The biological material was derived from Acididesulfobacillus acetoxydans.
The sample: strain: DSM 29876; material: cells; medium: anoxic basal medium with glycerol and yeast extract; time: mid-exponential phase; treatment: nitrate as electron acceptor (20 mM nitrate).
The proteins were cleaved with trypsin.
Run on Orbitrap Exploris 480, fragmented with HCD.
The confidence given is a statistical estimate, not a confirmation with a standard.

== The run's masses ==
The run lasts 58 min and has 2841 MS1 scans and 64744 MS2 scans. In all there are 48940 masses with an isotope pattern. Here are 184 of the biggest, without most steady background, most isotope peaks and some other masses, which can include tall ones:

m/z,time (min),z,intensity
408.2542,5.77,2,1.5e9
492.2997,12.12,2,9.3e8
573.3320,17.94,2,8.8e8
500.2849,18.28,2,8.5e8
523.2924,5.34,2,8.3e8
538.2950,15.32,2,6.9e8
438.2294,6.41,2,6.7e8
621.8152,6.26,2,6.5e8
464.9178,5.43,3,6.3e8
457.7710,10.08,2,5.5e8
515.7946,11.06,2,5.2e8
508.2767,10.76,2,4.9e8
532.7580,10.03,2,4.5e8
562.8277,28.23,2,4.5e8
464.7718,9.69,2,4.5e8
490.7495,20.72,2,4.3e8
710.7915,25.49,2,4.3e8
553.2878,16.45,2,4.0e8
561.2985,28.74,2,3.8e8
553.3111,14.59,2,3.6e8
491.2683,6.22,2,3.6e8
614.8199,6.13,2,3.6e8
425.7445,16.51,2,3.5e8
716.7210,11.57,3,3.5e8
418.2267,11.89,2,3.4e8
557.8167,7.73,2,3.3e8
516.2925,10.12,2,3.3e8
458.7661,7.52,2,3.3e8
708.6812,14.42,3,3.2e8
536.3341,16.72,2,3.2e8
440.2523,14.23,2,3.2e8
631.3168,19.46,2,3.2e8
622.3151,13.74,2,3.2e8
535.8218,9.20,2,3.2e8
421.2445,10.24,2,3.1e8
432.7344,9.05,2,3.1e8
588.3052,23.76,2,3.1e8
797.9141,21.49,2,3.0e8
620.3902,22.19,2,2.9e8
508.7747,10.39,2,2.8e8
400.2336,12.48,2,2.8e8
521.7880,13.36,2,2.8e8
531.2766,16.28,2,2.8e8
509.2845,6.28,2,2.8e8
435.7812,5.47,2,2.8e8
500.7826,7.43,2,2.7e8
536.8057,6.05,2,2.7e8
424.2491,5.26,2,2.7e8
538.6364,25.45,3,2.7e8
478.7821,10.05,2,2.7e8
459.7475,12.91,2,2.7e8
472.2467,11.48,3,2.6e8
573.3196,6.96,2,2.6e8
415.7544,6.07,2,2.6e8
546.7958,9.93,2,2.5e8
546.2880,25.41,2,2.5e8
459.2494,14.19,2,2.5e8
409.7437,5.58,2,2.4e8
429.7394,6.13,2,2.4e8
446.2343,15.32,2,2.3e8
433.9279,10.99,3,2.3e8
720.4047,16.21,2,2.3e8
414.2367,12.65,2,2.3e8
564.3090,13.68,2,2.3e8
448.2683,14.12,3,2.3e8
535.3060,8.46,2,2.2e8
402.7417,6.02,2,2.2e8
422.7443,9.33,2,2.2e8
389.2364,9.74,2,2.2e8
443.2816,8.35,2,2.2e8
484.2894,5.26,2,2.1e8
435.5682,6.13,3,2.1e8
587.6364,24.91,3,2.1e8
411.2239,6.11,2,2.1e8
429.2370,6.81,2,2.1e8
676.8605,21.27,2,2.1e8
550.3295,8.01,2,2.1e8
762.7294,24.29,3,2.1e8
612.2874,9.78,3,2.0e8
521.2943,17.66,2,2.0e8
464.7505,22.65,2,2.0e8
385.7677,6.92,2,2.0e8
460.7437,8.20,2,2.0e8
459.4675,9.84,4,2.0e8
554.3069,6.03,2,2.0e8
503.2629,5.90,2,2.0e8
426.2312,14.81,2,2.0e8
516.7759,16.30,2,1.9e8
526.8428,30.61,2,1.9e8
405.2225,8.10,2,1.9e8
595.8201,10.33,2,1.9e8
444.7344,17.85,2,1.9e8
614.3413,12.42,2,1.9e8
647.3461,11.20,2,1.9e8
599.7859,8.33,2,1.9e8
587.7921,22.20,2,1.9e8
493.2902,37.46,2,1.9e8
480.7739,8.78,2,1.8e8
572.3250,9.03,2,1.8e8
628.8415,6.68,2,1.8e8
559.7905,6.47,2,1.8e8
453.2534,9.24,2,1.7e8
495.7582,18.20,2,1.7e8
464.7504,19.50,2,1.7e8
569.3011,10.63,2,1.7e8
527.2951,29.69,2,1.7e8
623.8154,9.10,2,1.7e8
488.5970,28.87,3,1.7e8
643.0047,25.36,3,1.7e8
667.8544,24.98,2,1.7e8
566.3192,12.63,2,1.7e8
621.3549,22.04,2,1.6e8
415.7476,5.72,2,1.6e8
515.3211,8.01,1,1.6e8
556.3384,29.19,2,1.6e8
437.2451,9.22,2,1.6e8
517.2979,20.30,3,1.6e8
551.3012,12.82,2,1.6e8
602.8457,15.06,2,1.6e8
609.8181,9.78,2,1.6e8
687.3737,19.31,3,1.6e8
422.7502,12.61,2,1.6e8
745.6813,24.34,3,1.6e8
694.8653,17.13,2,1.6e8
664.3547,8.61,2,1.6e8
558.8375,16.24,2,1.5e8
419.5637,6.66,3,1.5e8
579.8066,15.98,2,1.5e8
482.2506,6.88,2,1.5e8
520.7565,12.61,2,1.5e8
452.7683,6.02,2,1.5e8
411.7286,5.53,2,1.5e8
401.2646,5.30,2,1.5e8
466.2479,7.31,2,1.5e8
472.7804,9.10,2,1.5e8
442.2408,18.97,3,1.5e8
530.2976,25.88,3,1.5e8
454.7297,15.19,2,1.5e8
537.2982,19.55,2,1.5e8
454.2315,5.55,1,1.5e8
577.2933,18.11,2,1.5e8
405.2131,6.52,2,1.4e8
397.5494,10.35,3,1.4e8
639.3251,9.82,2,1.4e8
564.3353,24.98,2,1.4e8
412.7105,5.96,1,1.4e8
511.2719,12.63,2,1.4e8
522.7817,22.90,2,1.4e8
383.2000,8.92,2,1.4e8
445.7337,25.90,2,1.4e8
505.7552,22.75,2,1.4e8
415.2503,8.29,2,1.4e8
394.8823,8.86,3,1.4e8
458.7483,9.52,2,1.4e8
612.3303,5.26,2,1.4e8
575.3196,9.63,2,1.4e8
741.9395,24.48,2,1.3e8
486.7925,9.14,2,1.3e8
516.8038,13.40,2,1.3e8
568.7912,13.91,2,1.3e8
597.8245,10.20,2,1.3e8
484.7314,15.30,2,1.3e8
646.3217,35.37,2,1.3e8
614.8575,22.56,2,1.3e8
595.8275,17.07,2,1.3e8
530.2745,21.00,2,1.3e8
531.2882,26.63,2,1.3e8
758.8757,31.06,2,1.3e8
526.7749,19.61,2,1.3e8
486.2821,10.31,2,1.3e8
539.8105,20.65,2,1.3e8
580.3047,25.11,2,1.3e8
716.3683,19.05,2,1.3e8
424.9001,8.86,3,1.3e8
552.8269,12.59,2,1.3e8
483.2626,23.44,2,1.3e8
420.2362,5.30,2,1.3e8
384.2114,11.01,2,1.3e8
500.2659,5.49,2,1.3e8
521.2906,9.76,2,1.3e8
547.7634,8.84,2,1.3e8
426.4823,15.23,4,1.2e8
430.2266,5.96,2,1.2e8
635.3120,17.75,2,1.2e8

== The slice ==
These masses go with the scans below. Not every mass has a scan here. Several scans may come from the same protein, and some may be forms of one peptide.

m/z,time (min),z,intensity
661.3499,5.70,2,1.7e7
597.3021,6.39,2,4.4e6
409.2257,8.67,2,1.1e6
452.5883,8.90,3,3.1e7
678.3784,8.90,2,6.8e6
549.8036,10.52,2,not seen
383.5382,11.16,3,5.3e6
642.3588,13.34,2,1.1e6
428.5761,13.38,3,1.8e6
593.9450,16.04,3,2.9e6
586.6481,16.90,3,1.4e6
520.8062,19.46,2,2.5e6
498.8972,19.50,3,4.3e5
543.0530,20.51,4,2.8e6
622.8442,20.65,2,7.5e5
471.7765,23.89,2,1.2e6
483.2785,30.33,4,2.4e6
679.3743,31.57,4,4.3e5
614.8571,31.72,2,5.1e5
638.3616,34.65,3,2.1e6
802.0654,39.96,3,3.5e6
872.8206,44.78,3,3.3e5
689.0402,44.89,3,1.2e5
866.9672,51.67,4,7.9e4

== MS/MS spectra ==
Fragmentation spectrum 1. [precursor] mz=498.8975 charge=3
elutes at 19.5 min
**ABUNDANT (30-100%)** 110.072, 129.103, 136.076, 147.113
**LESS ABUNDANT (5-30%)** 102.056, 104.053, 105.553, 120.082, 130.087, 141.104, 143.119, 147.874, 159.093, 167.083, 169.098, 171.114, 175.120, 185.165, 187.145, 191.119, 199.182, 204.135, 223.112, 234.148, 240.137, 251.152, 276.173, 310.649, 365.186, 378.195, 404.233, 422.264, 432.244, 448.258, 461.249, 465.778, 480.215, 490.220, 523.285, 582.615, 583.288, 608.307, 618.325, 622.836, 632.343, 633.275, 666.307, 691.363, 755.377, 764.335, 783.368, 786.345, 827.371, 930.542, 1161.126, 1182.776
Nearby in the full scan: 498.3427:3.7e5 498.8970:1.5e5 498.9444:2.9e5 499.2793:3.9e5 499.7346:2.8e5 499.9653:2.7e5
Fragment assignments: 147.113 y1 | 204.135 y2 | 432.244 y4 | 618.325 y5 | 666.307 y11²⁺ | 129.103 y1-H2O | 130.087 y1-NH3 | 365.186 y6-NH3²⁺ | 102.056 E immonium | 104.053 M immonium | 110.072 H immonium | 136.076 Y immonium | 159.093 W immonium
Best match: YSMTEHQWIDGK
Confidence: highly likely
Source protein: Lipoprotein localisation LolA/LolB/LppX (DEACI_1622, A0A8S0W7N6)

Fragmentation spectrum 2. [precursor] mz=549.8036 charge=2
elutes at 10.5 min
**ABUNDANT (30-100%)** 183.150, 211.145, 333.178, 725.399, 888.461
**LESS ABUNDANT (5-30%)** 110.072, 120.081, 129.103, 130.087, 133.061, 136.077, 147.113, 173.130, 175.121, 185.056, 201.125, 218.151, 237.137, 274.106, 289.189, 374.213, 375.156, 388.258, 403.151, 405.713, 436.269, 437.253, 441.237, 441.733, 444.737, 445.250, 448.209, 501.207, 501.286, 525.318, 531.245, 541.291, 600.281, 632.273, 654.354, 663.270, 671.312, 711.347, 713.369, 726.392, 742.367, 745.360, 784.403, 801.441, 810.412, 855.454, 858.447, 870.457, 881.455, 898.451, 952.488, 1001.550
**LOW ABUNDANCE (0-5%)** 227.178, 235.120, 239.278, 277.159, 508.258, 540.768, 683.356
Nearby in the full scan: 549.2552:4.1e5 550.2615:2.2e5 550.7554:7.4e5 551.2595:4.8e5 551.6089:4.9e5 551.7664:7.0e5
Fragment assignments: 147.113 y1 | 218.151 y2 | 289.189 y3 | 388.258 y4 | 525.318 y5 | 654.354 y6 | 725.399 y7 | 888.461 y8 | 444.737 y8²⁺ | 1001.550 y9 | 501.286 y9²⁺ | 211.145 b2 | 374.213 b3 | 445.250 b4 | 711.347 b6 | 810.412 b7 | 405.713 b7²⁺ | 881.455 b8 | 441.237 b8²⁺ | 952.488 b9 | 129.103 y1-H2O | 130.087 y1-NH3 | 201.125 y2-NH3 | 870.457 y8-H2O | 183.150 a2 | 683.356 a6 | 541.291 p-NH3²⁺ | 237.137 internal HV | 277.159 internal LY | 110.072 H immonium | 136.077 Y immonium
Best match: PLYAEHVAAK
Confidence: almost certain
Source protein: Aminomethyltransferase (gcvT, A0A8S0WQU4)

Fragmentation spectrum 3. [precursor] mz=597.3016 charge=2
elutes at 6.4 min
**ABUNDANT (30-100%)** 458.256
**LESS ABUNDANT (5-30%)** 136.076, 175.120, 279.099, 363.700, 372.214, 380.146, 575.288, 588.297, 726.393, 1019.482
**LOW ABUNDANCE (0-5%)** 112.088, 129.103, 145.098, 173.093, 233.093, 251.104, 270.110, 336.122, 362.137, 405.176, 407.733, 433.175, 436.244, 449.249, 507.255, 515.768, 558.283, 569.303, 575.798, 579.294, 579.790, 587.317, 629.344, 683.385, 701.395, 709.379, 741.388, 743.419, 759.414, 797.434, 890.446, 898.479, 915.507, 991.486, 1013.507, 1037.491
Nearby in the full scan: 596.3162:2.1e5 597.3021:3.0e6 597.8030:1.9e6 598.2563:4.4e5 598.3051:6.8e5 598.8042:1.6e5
Fragment assignments: 175.120 y1 | 743.419 y6 | 372.214 y6²⁺ | 407.733 y7²⁺ | 915.507 y8 | 458.256 y8²⁺ | 515.768 y9²⁺ | 279.099 b2 | 380.146 b3 | 890.446 b8 | 1019.482 b9 | 629.344 y5-NH3 | 726.393 y6-NH3 | 363.700 y6-NH3²⁺ | 797.434 y7-NH3 | 898.479 y8-NH3 | 449.249 y8-H2O²⁺ | 1013.507 y9-NH3 | 507.255 y9-NH3²⁺ | 362.137 b3-H2O | 433.175 b4-H2O | 251.104 a2 | 991.486 a9 | 588.297 p-H2O²⁺ | 145.098 internal TA-CO | 173.093 internal TA | 569.303 internal PSRVE | 112.088 R-NH3 immonium | 136.076 Y immonium
Best match: YDTAPSRVER
Confidence: almost certain
Source protein: Stage 0 sporulation protein A homolog (DEACI_1839, A0A8S0XBF9)

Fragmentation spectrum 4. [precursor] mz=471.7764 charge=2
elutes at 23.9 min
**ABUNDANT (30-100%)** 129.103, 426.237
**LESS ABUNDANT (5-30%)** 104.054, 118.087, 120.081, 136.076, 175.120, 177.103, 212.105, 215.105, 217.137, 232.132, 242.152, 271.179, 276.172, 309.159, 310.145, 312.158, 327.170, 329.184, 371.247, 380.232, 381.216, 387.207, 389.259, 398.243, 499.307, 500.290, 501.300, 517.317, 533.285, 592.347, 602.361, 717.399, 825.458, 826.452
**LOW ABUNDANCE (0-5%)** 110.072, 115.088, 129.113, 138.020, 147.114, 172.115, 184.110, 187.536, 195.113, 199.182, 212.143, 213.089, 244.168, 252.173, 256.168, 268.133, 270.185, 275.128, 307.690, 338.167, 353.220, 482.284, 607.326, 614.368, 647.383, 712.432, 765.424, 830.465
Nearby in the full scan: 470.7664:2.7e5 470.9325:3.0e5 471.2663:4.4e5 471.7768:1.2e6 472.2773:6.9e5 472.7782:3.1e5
Fragment assignments: 118.087 y1 | 232.132 y2 | 329.184 y3 | 426.237 y4 | 398.243 y7²⁺ | 276.172 b2 | 389.259 b3 | 517.317 b4 | 614.368 b5 | 307.690 b5²⁺ | 825.458 b7 | 215.105 y2-NH3 | 312.158 y3-NH3 | 371.247 b3-H2O | 499.307 b4-H2O | 500.290 b4-NH3 | 184.110 internal PN-CO | 195.113 internal PP | 212.105 internal PN | 242.152 internal IQ | 309.159 internal PPN | 120.081 F immonium
Best match: FKIQPPNV
Confidence: almost certain
Source protein: Lipoprotein localisation LolA/LolB/LppX (DEACI_1622, A0A8S0W7N6)

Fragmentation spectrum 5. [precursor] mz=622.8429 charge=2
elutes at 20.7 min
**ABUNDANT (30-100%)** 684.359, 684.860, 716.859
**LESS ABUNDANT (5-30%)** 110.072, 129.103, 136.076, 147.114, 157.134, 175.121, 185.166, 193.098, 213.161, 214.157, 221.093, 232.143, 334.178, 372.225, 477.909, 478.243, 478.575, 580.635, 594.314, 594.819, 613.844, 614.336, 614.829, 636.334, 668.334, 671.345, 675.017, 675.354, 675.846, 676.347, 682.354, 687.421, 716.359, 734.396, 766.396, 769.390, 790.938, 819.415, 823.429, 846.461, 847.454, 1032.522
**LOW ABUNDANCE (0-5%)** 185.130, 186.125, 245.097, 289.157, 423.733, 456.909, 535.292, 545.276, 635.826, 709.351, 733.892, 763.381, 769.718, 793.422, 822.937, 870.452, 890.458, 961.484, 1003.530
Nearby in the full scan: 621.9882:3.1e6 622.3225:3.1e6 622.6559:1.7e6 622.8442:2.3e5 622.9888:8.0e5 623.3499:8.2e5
Fragment assignments: 147.114 y1 | 372.225 y4 | 535.292 y5 | 682.354 y6 | 819.415 y7 | 890.458 y8 | 1003.530 y9 | 129.103 y1-H2O | 214.157 a2 | 613.844 p-H2O²⁺ | 614.336 p-NH3²⁺ | 110.072 H immonium | 136.076 Y immonium
Best match: QILAHFYPGAK
Confidence: highly likely
Source protein: Stage II sporulation protein D (DEACI_0349, A0A8S0WDZ9)

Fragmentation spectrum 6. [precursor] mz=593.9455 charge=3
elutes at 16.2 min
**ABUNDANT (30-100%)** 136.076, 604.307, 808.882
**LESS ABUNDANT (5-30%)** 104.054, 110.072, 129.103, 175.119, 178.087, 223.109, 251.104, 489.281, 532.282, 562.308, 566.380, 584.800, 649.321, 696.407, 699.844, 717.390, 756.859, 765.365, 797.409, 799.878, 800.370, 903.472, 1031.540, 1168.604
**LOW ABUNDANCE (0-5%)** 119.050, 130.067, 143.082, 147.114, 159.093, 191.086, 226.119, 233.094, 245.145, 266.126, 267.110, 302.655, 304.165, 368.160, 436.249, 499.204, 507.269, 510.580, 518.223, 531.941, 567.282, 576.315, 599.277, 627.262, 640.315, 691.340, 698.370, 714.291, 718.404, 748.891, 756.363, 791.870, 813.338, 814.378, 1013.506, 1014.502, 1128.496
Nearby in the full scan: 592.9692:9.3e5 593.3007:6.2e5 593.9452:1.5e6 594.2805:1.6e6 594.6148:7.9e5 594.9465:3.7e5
Against scan 1, this peptide measures about 285.14 Da heavier. Moved by the same mass, divided by the ion's charge: scan 1's y2 to 489.281 (y4 here), y4 to 717.390 (y6 here), y5 to 903.472 (y7 here), y11²⁺ to 808.882 (y13²⁺ here).
Fragment assignments: 175.119 y1 | 304.165 y2 | 489.281 y4 | 245.145 y4²⁺ | 604.307 y5 | 302.655 y5²⁺ | 717.390 y6 | 903.472 y7 | 1031.540 y8 | 584.800 y9²⁺ | 649.321 y10²⁺ | 699.844 y11²⁺ | 765.365 y12²⁺ | 510.580 y12³⁺ | 808.882 y13²⁺ | 251.104 b2 | 1014.502 y8-NH3 | 507.269 y8-H2O²⁺ | 640.315 y10-H2O²⁺ | 756.363 y12-H2O²⁺ | 756.859 y12-NH3²⁺ | 799.878 y13-H2O²⁺ | 800.370 y13-NH3²⁺ | 233.094 b2-H2O | 223.109 a2 | 266.126 internal HQ | 267.110 internal EH | 368.160 internal TEH | 104.054 M immonium | 110.072 H immonium | 136.076 Y immonium | 159.093 W immonium
Best match: YSMTEHQWIDGKER
Confidence: almost certain
Source protein: Lipoprotein localisation LolA/LolB/LppX (DEACI_1622, A0A8S0W7N6)

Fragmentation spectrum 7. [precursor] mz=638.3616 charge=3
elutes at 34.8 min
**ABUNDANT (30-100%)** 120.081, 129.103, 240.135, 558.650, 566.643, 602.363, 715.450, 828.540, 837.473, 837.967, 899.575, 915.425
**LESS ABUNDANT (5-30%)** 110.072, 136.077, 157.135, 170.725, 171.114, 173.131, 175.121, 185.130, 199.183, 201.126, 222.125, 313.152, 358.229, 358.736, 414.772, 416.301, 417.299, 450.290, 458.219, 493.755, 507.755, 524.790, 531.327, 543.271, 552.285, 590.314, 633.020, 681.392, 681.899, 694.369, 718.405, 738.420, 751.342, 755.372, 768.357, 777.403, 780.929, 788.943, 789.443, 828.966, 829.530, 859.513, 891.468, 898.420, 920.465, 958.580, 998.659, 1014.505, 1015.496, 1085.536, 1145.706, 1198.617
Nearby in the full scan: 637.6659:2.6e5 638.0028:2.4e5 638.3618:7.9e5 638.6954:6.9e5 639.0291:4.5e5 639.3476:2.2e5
Fragment assignments: 175.121 y1 | 416.301 y3 | 531.327 y4 | 602.363 y5 | 715.450 y6 | 358.229 y6²⁺ | 828.540 y7 | 414.772 y7²⁺ | 899.575 y8 | 450.290 y8²⁺ | 1145.706 y10 | 681.392 y12²⁺ | 738.420 y13²⁺ | 788.943 y14²⁺ | 837.473 y15²⁺ | 558.650 y15³⁺ | 240.135 b2 | 552.285 b5 | 768.357 b7 | 915.425 b8 | 458.219 b8²⁺ | 1014.505 b9 | 507.755 b9²⁺ | 1085.536 b10 | 543.271 b10²⁺ | 1198.617 b11 | 828.966 y15-NH3²⁺ | 222.125 b2-H2O | 157.135 internal AL-CO | 171.114 internal VA | 185.130 internal AL | 313.152 internal PTN | 120.081 F immonium | 681.899 y12²⁺ 13C | 789.443 y14²⁺ 13C | 837.967 y15²⁺ 13C
Best match: (-17.03)-QKPTNSEFVALLADKLR
Confidence: almost certain
Source protein: Stage 0 sporulation protein A homolog (DEACI_1839, A0A8S0XBF9)

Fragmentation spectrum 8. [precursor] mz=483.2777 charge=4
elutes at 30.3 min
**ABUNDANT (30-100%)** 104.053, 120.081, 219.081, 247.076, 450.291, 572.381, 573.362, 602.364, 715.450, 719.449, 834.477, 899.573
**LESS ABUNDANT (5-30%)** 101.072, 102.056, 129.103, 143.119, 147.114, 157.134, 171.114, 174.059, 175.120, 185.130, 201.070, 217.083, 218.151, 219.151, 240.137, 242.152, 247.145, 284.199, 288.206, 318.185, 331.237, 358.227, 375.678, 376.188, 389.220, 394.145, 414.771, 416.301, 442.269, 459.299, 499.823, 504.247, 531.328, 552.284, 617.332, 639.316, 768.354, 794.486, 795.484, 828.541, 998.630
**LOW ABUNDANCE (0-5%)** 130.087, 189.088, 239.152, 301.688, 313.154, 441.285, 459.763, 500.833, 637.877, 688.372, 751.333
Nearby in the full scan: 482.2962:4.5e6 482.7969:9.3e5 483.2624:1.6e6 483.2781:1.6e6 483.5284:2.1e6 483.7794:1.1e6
Compared with scan 7, the neutral mass is about 17.02 Da heavier. Shared peaks include scan 7's y4, y5, y6, y6²⁺, y7, y7²⁺, y8 and y8²⁺.
Fragment assignments: 175.120 y1 | 288.206 y2 | 416.301 y3 | 531.328 y4 | 602.364 y5 | 301.688 y5²⁺ | 715.450 y6 | 358.227 y6²⁺ | 239.152 y6³⁺ | 828.541 y7 | 414.771 y7²⁺ | 899.573 y8 | 450.291 y8²⁺ | 998.630 y9 | 499.823 y9²⁺ | 573.362 y10²⁺ | 637.877 y11²⁺ | 441.285 y8-H2O²⁺ | 240.137 b2-NH3 | 552.284 b5-NH3 | 639.316 b6-NH3 | 768.354 b7-NH3 | 101.072 a1 | 284.199 internal VAL | 313.154 internal PTN | 318.185 internal FVA | 376.188 internal EFV | 102.056 E immonium | 120.081 F immonium
Best match: QKPTNSEFVALLADKLR
Confidence: almost certain
Source protein: Stage 0 sporulation protein A homolog (DEACI_1839, A0A8S0XBF9)
Probable co-eluting peptide: MDFLQLAK/2 at m/z 483.26, with 147.114 y1 | 218.151 y2 | 247.076 b2 | 331.237 y3 | 394.145 b3 | 572.381 y5 | 719.449 y6 | 834.477 y7

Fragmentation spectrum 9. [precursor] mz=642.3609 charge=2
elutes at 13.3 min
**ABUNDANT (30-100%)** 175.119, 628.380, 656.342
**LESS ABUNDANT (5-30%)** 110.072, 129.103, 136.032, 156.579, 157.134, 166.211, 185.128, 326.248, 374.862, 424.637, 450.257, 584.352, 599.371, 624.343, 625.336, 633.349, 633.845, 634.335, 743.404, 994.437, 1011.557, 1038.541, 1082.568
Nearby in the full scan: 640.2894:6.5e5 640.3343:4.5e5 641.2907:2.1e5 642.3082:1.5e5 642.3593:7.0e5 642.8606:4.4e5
Fragment assignments: 175.119 y1 | 628.380 y6 | 743.404 y7 | 450.257 y8²⁺ | 185.128 b2 | 656.342 b6 | 1082.568 y10-NH3 | 157.134 a2 | 633.349 p-H2O²⁺ | 633.845 p-NH3²⁺
Best match: ALAERDPLTAAR
Confidence: almost certain
Source protein: tRNA dimethylallyltransferase (miaA, A0A8S0XXT5)

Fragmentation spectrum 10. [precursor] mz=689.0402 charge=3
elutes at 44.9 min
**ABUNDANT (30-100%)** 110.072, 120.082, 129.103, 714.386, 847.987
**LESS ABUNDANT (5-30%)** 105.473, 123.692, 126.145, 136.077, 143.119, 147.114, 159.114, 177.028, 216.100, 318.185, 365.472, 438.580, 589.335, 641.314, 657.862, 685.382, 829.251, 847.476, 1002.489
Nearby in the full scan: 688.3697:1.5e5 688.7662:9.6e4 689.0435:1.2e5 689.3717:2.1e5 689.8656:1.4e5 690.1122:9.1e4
Fragment assignments: -
Best match: unidentified

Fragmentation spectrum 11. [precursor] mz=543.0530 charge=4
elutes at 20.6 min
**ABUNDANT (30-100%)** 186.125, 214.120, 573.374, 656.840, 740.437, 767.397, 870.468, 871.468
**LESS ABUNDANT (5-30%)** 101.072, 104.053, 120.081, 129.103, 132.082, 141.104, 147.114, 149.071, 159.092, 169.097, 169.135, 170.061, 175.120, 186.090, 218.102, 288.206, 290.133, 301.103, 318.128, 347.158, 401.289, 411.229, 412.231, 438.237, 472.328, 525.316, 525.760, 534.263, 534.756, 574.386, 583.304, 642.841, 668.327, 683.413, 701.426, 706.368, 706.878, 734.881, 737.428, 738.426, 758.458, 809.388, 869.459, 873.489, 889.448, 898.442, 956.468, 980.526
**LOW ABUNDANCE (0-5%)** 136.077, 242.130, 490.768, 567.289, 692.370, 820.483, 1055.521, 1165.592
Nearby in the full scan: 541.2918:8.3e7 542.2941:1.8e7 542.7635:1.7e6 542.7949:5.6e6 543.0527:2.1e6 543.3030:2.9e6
Fragment assignments: 175.120 y1 | 288.206 y2 | 401.289 y3 | 472.328 y4 | 573.374 y5 | 701.426 y6 | 758.458 y7 | 1165.592 b11 | 583.304 b11²⁺ | 656.840 b12²⁺ | 706.368 b13²⁺ | 734.881 b14²⁺ | 683.413 y6-H2O | 740.437 y7-H2O | 101.072 Q immonium | 120.081 F immonium
Best match: LDKPSRPQGEGFVGQTALLR
Confidence: highly likely
Source protein: Aminomethyltransferase (gcvT, A0A8S0WQU4)

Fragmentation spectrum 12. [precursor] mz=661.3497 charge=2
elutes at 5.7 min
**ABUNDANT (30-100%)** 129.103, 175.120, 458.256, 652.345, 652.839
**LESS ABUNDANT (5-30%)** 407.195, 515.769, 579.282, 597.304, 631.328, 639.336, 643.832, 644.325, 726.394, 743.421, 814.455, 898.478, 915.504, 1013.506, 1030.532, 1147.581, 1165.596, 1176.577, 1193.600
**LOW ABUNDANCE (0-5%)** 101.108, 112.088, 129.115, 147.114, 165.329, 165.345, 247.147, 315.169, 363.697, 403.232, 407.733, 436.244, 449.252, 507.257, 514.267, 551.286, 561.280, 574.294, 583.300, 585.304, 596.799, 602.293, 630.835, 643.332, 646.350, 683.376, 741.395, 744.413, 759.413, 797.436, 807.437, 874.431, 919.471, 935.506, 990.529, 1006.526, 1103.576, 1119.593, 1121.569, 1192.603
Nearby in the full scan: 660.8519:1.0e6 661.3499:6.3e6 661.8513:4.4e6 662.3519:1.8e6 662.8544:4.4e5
Relative to scan 3, the neutral mass is about 128.10 Da heavier. The peaks in common include that scan's y1, y6, y7²⁺, y8, y8²⁺ and y9²⁺. Moved by the same mass: that scan's b2 to 407.195 (b3 here), b9 to 1147.581 (b10 here).
Fragment assignments: 175.120 y1 | 403.232 y3 | 743.421 y6 | 814.455 y7 | 407.733 y7²⁺ | 915.504 y8 | 458.256 y8²⁺ | 1030.532 y9 | 515.769 y9²⁺ | 1193.600 y10 | 597.304 y10²⁺ | 407.195 b3 | 579.282 b5 | 919.471 b8 | 1147.581 b10 | 574.294 b10²⁺ | 315.169 y5-NH3²⁺ | 726.394 y6-NH3 | 363.697 y6-NH3²⁺ | 797.436 y7-NH3 | 898.478 y8-NH3 | 449.252 y8-H2O²⁺ | 1013.506 y9-NH3 | 507.257 y9-NH3²⁺ | 1176.577 y10-NH3 | 101.108 a1 | 551.286 a5 | 1119.593 a10 | 652.345 p-H2O²⁺ | 652.839 p-NH3²⁺ | 112.088 R-NH3 immonium | 129.115 R immonium
Best match: KYDTAPSRVER
Confidence: almost certain
Source protein: Stage 0 sporulation protein A homolog (DEACI_1839, A0A8S0XBF9)

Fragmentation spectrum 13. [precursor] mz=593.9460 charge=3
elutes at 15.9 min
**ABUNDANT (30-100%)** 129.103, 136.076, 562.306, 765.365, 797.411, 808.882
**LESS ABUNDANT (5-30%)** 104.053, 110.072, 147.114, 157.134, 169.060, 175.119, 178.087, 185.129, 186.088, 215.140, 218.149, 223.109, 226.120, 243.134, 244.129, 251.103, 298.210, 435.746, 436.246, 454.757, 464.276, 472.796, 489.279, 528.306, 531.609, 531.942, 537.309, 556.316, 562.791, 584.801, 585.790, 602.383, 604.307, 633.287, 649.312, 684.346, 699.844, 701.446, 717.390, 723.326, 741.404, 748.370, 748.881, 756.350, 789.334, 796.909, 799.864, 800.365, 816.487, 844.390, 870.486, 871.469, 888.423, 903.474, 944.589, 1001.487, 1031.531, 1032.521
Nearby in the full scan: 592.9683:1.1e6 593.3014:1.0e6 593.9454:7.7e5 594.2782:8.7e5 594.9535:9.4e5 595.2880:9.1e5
The same precursor as scan 6 and at about the same time. The peaks in common include scan 6's y5, y6, y7, y8, y9²⁺, y11²⁺, y12²⁺ and y13²⁺.
Fragment assignments: 175.119 y1 | 489.279 y4 | 604.307 y5 | 717.390 y6 | 903.474 y7 | 1031.531 y8 | 584.801 y9²⁺ | 699.844 y11²⁺ | 765.365 y12²⁺ | 808.882 y13²⁺ | 251.103 b2 | 800.365 y13-NH3²⁺ | 223.109 a2 | 104.053 M immonium | 110.072 H immonium | 136.076 Y immonium
Best match: YSMTEHQWIDGKER
Confidence: almost certain
Source protein: Lipoprotein localisation LolA/LolB/LppX (DEACI_1622, A0A8S0W7N6)

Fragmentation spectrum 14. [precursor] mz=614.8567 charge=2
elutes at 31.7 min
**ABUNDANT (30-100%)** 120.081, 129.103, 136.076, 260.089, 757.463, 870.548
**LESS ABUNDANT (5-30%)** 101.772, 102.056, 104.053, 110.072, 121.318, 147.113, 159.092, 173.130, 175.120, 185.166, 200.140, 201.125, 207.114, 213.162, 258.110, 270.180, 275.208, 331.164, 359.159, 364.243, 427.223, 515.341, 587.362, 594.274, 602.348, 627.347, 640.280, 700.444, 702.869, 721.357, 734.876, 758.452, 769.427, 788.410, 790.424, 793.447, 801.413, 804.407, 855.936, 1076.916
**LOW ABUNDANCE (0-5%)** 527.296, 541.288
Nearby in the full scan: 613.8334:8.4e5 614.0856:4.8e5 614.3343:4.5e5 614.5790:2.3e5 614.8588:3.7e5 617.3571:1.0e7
Fragment assignments: 175.120 y1 | 587.362 y5 | 700.444 y6 | 757.463 y7 | 870.548 y8 | 260.089 b3 | 359.159 b4 | 331.164 a4 | 102.056 E immonium
Best match: SGDVIGIAEVLR
Confidence: highly likely
Source protein: RmlC-like jelly roll fold (DEACI_3798, A0A8S0Y0P6)

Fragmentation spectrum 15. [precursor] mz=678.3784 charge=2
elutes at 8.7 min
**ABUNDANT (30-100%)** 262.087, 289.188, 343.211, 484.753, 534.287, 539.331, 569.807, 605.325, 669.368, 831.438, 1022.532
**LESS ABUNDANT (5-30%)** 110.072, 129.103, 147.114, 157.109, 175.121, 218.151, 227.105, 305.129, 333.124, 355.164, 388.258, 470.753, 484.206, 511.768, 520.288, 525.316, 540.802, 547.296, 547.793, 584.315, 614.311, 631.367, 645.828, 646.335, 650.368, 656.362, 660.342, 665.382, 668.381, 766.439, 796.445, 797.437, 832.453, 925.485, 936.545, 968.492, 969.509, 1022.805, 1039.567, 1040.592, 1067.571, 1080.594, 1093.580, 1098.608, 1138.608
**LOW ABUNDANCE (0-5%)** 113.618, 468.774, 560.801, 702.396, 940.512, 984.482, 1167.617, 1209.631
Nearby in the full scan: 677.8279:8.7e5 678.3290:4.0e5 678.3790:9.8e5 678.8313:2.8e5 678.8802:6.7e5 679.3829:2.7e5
Compared with scan 2, this peptide measures about 257.15 Da heavier. Recurring here: that scan's y1, y2, y3, y4 and y5. Moved by the same mass, divided by the ion's charge: scan 2's b3 to 631.367 (b5 here), b4 to 702.396 (b6 here), b6 to 968.492 (b8 here), b7 to 1067.571 (b9 here), b7²⁺ to 534.287 (b9²⁺ here).
Fragment assignments: 147.114 y1 | 218.151 y2 | 289.188 y3 | 388.258 y4 | 525.316 y5 | 1098.608 y10 | 631.367 b5 | 702.396 b6 | 831.438 b7 | 968.492 b8 | 484.753 b8²⁺ | 1067.571 b9 | 534.287 b9²⁺ | 1138.608 b10 | 569.807 b10²⁺ | 1209.631 b11 | 605.325 b11²⁺ | 129.103 y1-H2O | 1080.594 y10-H2O | 540.802 y10-H2O²⁺ | 560.801 b10-H2O²⁺ | 1039.567 a9 | 669.368 p-H2O²⁺ | 110.072 H immonium
Best match: RTPLYAEHVAAK
Confidence: almost certain
Source protein: Aminomethyltransferase (gcvT, A0A8S0WQU4)
Probable co-eluting peptide: GGM(+15.99)APEQEPVPAR/2 at m/z 677.83, with 175.121 y1 | 262.087 b3 | 333.124 b4 | 343.211 y3 | 539.331 y5 | 1022.532 y9

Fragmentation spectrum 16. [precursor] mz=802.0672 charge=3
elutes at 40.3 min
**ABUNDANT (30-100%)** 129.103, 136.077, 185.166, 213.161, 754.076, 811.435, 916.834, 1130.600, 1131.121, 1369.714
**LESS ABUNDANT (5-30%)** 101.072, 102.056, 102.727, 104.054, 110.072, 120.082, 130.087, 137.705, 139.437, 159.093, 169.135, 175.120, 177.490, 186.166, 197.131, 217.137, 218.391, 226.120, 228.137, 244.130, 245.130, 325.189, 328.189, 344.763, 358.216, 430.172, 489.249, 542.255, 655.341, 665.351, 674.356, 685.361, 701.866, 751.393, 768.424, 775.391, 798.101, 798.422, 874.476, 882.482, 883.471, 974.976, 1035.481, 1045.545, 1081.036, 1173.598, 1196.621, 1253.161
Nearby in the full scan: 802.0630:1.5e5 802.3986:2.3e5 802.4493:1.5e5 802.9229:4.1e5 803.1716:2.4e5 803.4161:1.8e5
Fragment assignments: 542.255 y4 | 655.341 y5 | 811.435 y7 | 882.482 y8 | 1045.545 y9 | 1173.598 y10 | 1369.714 y12 | 685.361 y12²⁺ | 213.161 b2 | 328.189 b3 | 775.391 b7 | 1035.481 b9 | 129.103 y1-H2O | 130.087 y1-NH3 | 185.166 a2 | 228.137 internal AGV | 325.189 internal PVQ | 430.172 internal GGWE | 101.072 Q immonium | 102.056 E immonium | 104.054 M immonium | 110.072 H immonium | 120.082 F immonium | 136.077 Y immonium | 159.093 W immonium
Best match: VIDFGGWEMPVQYAGVIEEHK
Confidence: almost certain
Source protein: Aminomethyltransferase (gcvT, A0A8S0WQU4)

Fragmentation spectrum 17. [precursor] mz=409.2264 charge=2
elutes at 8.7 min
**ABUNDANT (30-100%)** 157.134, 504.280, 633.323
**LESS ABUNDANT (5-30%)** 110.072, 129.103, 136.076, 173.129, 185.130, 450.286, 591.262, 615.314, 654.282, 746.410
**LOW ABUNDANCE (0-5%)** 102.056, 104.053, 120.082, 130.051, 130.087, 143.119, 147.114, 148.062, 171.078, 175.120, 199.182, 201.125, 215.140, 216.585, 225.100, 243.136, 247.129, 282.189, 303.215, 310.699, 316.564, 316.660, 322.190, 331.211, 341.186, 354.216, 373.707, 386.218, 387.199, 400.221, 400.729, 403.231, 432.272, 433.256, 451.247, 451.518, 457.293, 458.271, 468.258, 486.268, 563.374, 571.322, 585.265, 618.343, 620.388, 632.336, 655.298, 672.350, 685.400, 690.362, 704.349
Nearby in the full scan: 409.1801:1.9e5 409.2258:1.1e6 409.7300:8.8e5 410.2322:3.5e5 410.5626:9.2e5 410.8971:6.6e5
Fragment assignments: 148.062 y1 | 247.129 y2 | 403.231 y3 | 504.280 y4 | 633.323 y5 | 746.410 y6 | 373.707 y6²⁺ | 185.130 b2 | 571.322 b5 | 130.051 y1-H2O | 486.268 y4-H2O | 615.314 y5-H2O | 157.134 a2 | 400.221 p-H2O²⁺ | 215.140 internal LE-CO | 243.136 internal LE | 387.199 internal ETR | 102.056 E immonium
Best match: ALETRVE
Confidence: almost certain
Source protein: tRNA dimethylallyltransferase (miaA, A0A8S0XXT5)

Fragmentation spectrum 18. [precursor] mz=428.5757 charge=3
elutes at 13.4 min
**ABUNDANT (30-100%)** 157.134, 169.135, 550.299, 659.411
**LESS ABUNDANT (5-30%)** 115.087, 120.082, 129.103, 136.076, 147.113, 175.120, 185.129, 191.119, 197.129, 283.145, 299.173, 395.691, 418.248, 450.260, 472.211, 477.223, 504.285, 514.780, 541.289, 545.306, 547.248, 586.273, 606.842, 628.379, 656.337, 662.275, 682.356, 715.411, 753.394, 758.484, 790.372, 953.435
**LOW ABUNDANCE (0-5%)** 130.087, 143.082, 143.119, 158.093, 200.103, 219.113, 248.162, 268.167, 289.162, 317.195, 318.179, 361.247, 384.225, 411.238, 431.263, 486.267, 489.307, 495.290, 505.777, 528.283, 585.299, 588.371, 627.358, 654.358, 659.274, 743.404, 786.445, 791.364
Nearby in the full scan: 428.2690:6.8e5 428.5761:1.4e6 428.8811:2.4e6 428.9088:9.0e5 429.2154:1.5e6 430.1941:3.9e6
The same neutral mass as scan 9, at another charge and at about the same time. The peaks in common include scan 9's b2, b6, y1, y6, y7 and y8²⁺.
Fragment assignments: 175.120 y1 | 317.195 y3 | 418.248 y4 | 628.379 y6 | 743.404 y7 | 450.260 y8²⁺ | 514.780 y9²⁺ | 550.299 y10²⁺ | 606.842 y11²⁺ | 185.129 b2 | 656.337 b6 | 753.394 b7 | 158.093 y1-NH3 | 505.777 y9-H2O²⁺ | 541.289 y10-H2O²⁺ | 157.134 a2
Best match: ALAERDPLTAAR
Confidence: almost certain
Source protein: tRNA dimethylallyltransferase (miaA, A0A8S0XXT5)
Probable co-eluting peptide: LAFYKDEENR/3 at m/z 428.88, with 289.162 y2 | 547.248 y4 | 662.275 y5 | 790.372 y6 | 953.435 y7

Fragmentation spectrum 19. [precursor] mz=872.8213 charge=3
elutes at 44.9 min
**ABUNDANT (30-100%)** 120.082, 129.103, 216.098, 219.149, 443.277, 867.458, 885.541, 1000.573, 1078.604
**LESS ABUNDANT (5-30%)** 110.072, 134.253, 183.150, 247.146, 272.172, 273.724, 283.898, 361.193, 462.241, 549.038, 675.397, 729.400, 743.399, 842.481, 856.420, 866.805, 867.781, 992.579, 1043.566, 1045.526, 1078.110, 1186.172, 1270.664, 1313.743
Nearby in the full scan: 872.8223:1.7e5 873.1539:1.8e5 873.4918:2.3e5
Fragment assignments: 675.397 y6 | 885.541 y8 | 443.277 y8²⁺ | 1000.573 y9 | 1313.743 y12 | 1078.110 y20²⁺ | 247.146 b2 | 361.193 b3 | 462.241 b4 | 1043.566 b10 | 129.103 y1-H2O | 992.579 y18-NH3²⁺ | 743.399 b14-H2O²⁺ | 219.149 a2 | 866.805 p-H2O³⁺ | 216.098 internal NT | 120.082 F immonium | 1078.604 y20²⁺ 13C
Best match: FVNTPGAEKVFLAELDPLSSLQLK
Confidence: highly likely
Source protein: Lipoprotein localisation LolA/LolB/LppX (DEACI_1622, A0A8S0W7N6)

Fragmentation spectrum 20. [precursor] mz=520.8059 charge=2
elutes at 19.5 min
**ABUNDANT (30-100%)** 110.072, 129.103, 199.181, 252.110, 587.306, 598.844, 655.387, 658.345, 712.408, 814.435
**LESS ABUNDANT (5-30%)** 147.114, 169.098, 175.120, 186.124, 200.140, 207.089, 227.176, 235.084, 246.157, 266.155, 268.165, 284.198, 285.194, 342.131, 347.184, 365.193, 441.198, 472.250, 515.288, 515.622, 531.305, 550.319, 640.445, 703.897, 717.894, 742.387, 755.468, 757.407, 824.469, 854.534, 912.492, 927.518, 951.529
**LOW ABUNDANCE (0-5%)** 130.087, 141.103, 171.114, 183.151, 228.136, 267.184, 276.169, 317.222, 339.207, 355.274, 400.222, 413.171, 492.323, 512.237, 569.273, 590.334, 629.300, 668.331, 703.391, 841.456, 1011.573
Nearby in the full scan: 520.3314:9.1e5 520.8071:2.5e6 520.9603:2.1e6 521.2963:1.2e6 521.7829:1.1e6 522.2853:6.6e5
Fragment assignments: 147.114 y1 | 587.306 y5 | 658.345 y6 | 757.407 y7 | 814.435 y8 | 927.518 y9 | 227.176 b2 | 284.198 b3 | 129.103 y1-H2O | 130.087 y1-NH3 | 199.181 a2 | 228.136 internal GVA | 268.165 internal VAP | 342.131 internal PDE | 413.171 internal APDE | 441.198 internal PDEV
Best match: LLGVAPDEVK
Confidence: almost certain
Source protein: DUF35 OB-fold domain (DEACI_1321, A0A8S0W2F8)
Probable co-eluting peptide: GKVDPLLGLK/2 at m/z 520.33, with 186.124 b2 | 285.194 b3 | 317.222 y3 | 400.222 b4 | 640.445 y6 | 755.468 y7 | 854.534 y8

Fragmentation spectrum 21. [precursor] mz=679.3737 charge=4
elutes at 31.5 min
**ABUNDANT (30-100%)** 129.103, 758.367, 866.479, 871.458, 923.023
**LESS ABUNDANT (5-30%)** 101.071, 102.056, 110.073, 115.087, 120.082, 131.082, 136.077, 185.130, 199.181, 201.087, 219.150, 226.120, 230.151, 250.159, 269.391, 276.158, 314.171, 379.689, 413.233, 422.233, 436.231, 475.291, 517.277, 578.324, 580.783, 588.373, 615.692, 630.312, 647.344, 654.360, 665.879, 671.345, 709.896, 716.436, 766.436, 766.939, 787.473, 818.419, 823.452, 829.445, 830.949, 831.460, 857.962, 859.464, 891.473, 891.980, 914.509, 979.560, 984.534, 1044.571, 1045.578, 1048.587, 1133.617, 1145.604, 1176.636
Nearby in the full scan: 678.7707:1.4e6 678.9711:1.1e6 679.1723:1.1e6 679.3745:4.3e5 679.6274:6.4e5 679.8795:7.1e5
Fragment assignments: -
Best match: unknown
Part of the spectrum fits: TKAEAEQIIAELNKGANFAQLAKEK/4 at m/z 679.63, with 230.151 b2 | 475.291 y4 | 588.373 y5 | 630.312 b6 | 758.367 b7 | 787.473 y7 | 871.458 b8 | 984.534 b9 | 1176.636 y11

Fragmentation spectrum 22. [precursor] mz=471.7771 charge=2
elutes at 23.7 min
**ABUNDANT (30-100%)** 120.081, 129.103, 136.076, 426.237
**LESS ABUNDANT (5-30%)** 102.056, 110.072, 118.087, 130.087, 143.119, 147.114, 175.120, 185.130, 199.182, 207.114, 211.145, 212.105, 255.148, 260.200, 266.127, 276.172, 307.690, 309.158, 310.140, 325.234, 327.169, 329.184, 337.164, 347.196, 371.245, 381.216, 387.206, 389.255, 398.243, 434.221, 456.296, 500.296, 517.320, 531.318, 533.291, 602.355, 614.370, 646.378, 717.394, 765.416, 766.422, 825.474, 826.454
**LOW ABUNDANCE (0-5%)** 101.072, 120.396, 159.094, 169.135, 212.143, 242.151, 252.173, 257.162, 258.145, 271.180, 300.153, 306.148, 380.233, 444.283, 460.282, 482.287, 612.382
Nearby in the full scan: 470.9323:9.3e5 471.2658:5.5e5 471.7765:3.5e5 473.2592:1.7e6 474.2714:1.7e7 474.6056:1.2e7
Same precursor as scan 4 and at about the same time. The peaks in common include scan 4's b4, b5, b5²⁺, b7, y1, y3, y4 and y7²⁺.
Fragment assignments: 118.087 y1 | 329.184 y3 | 426.237 y4 | 398.243 y7²⁺ | 276.172 b2 | 389.255 b3 | 517.320 b4 | 614.370 b5 | 307.690 b5²⁺ | 825.474 b7 | 371.245 b3-H2O | 309.158 internal PPN | 101.072 Q immonium | 120.081 F immonium
Best match: FKIQPPNV
Confidence: almost certain
Source protein: Lipoprotein localisation LolA/LolB/LppX (DEACI_1622, A0A8S0W7N6)
Probable co-eluting peptide: GHAAPVLYAALAEK/3 at m/z 470.93, with 147.114 y1 | 266.127 b3 | 337.164 b4 | 347.196 y3 | 460.282 y4 | 531.318 y5 | 602.355 y6 | 765.416 y7

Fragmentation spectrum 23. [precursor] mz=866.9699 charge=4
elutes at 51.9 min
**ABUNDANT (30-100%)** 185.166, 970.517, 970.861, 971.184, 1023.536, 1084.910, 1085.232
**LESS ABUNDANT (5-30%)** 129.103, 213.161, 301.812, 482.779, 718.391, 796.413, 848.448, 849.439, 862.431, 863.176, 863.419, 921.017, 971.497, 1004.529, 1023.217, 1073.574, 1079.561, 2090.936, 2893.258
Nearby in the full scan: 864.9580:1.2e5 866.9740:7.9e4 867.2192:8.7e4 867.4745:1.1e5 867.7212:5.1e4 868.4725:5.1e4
Fragment assignments: -
Best match: no peptide assigned

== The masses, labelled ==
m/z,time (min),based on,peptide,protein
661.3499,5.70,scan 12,KYDTAPSRVER,Stage 0 sporulation protein A homolog (A0A8S0XBF9)
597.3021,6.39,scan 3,YDTAPSRVER,Stage 0 sporulation protein A homolog (A0A8S0XBF9)
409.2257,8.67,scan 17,ALETRVE,miaA
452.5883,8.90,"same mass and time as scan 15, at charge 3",RTPLYAEHVAAK,gcvT
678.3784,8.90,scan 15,RTPLYAEHVAAK,gcvT
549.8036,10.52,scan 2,PLYAEHVAAK,gcvT
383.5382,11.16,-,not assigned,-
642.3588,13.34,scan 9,ALAERDPLTAAR,miaA
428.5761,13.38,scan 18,ALAERDPLTAAR,miaA
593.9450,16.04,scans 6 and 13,YSMTEHQWIDGKER,Lipoprotein localisation LolA/LolB/LppX (A0A8S0W7N6)
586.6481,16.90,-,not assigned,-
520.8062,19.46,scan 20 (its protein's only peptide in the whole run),LLGVAPDEVK,DUF35 OB-fold domain (A0A8S0W2F8) (rests on one peptide)
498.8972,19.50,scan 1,YSMTEHQWIDGK,Lipoprotein localisation LolA/LolB/LppX (A0A8S0W7N6)
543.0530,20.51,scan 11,LDKPSRPQGEGFVGQTALLR,gcvT
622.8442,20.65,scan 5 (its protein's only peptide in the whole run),QILAHFYPGAK,Stage II sporulation protein D (A0A8S0WDZ9) (rests on one peptide)
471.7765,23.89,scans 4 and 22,FKIQPPNV,Lipoprotein localisation LolA/LolB/LppX (A0A8S0W7N6)
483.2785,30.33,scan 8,QKPTNSEFVALLADKLR,Stage 0 sporulation protein A homolog (A0A8S0XBF9)
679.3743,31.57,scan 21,not assigned,-
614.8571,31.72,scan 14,SGDVIGIAEVLR,RmlC-like jelly roll fold (A0A8S0Y0P6)
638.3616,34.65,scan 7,(-17.03)-QKPTNSEFVALLADKLR,Stage 0 sporulation protein A homolog (A0A8S0XBF9)
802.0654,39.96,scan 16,VIDFGGWEMPVQYAGVIEEHK,gcvT
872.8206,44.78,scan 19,FVNTPGAEKVFLAELDPLSSLQLK,Lipoprotein localisation LolA/LolB/LppX (A0A8S0W7N6)
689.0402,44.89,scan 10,not assigned,-
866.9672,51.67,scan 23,not assigned,-

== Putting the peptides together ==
- Scans 1, 4, 6, 13, 19 and 22: 4 peptides of Lipoprotein localisation LolA/LolB/LppX (DEACI_1622, A0A8S0W7N6). These scans cover residues 49-62, 109-132 and 213-220 of its 220 residues.
- Scans 2, 11, 15 and 16: 4 peptides of Aminomethyltransferase (gcvT, A0A8S0WQU4). These scans cover residues 6-17, 20-40 and 263-282 of its 374 residues.
- Scans 3, 7, 8 and 12: 3 peptides of Stage 0 sporulation protein A homolog (DEACI_1839, A0A8S0XBF9). These scans cover residues 201-211 and 242-258 of its 264 residues.
- Scans 9, 17 and 18: 2 peptides of tRNA dimethylallyltransferase (miaA, A0A8S0XXT5). These scans cover residues 140-151 and 308-314 of its 314 residues.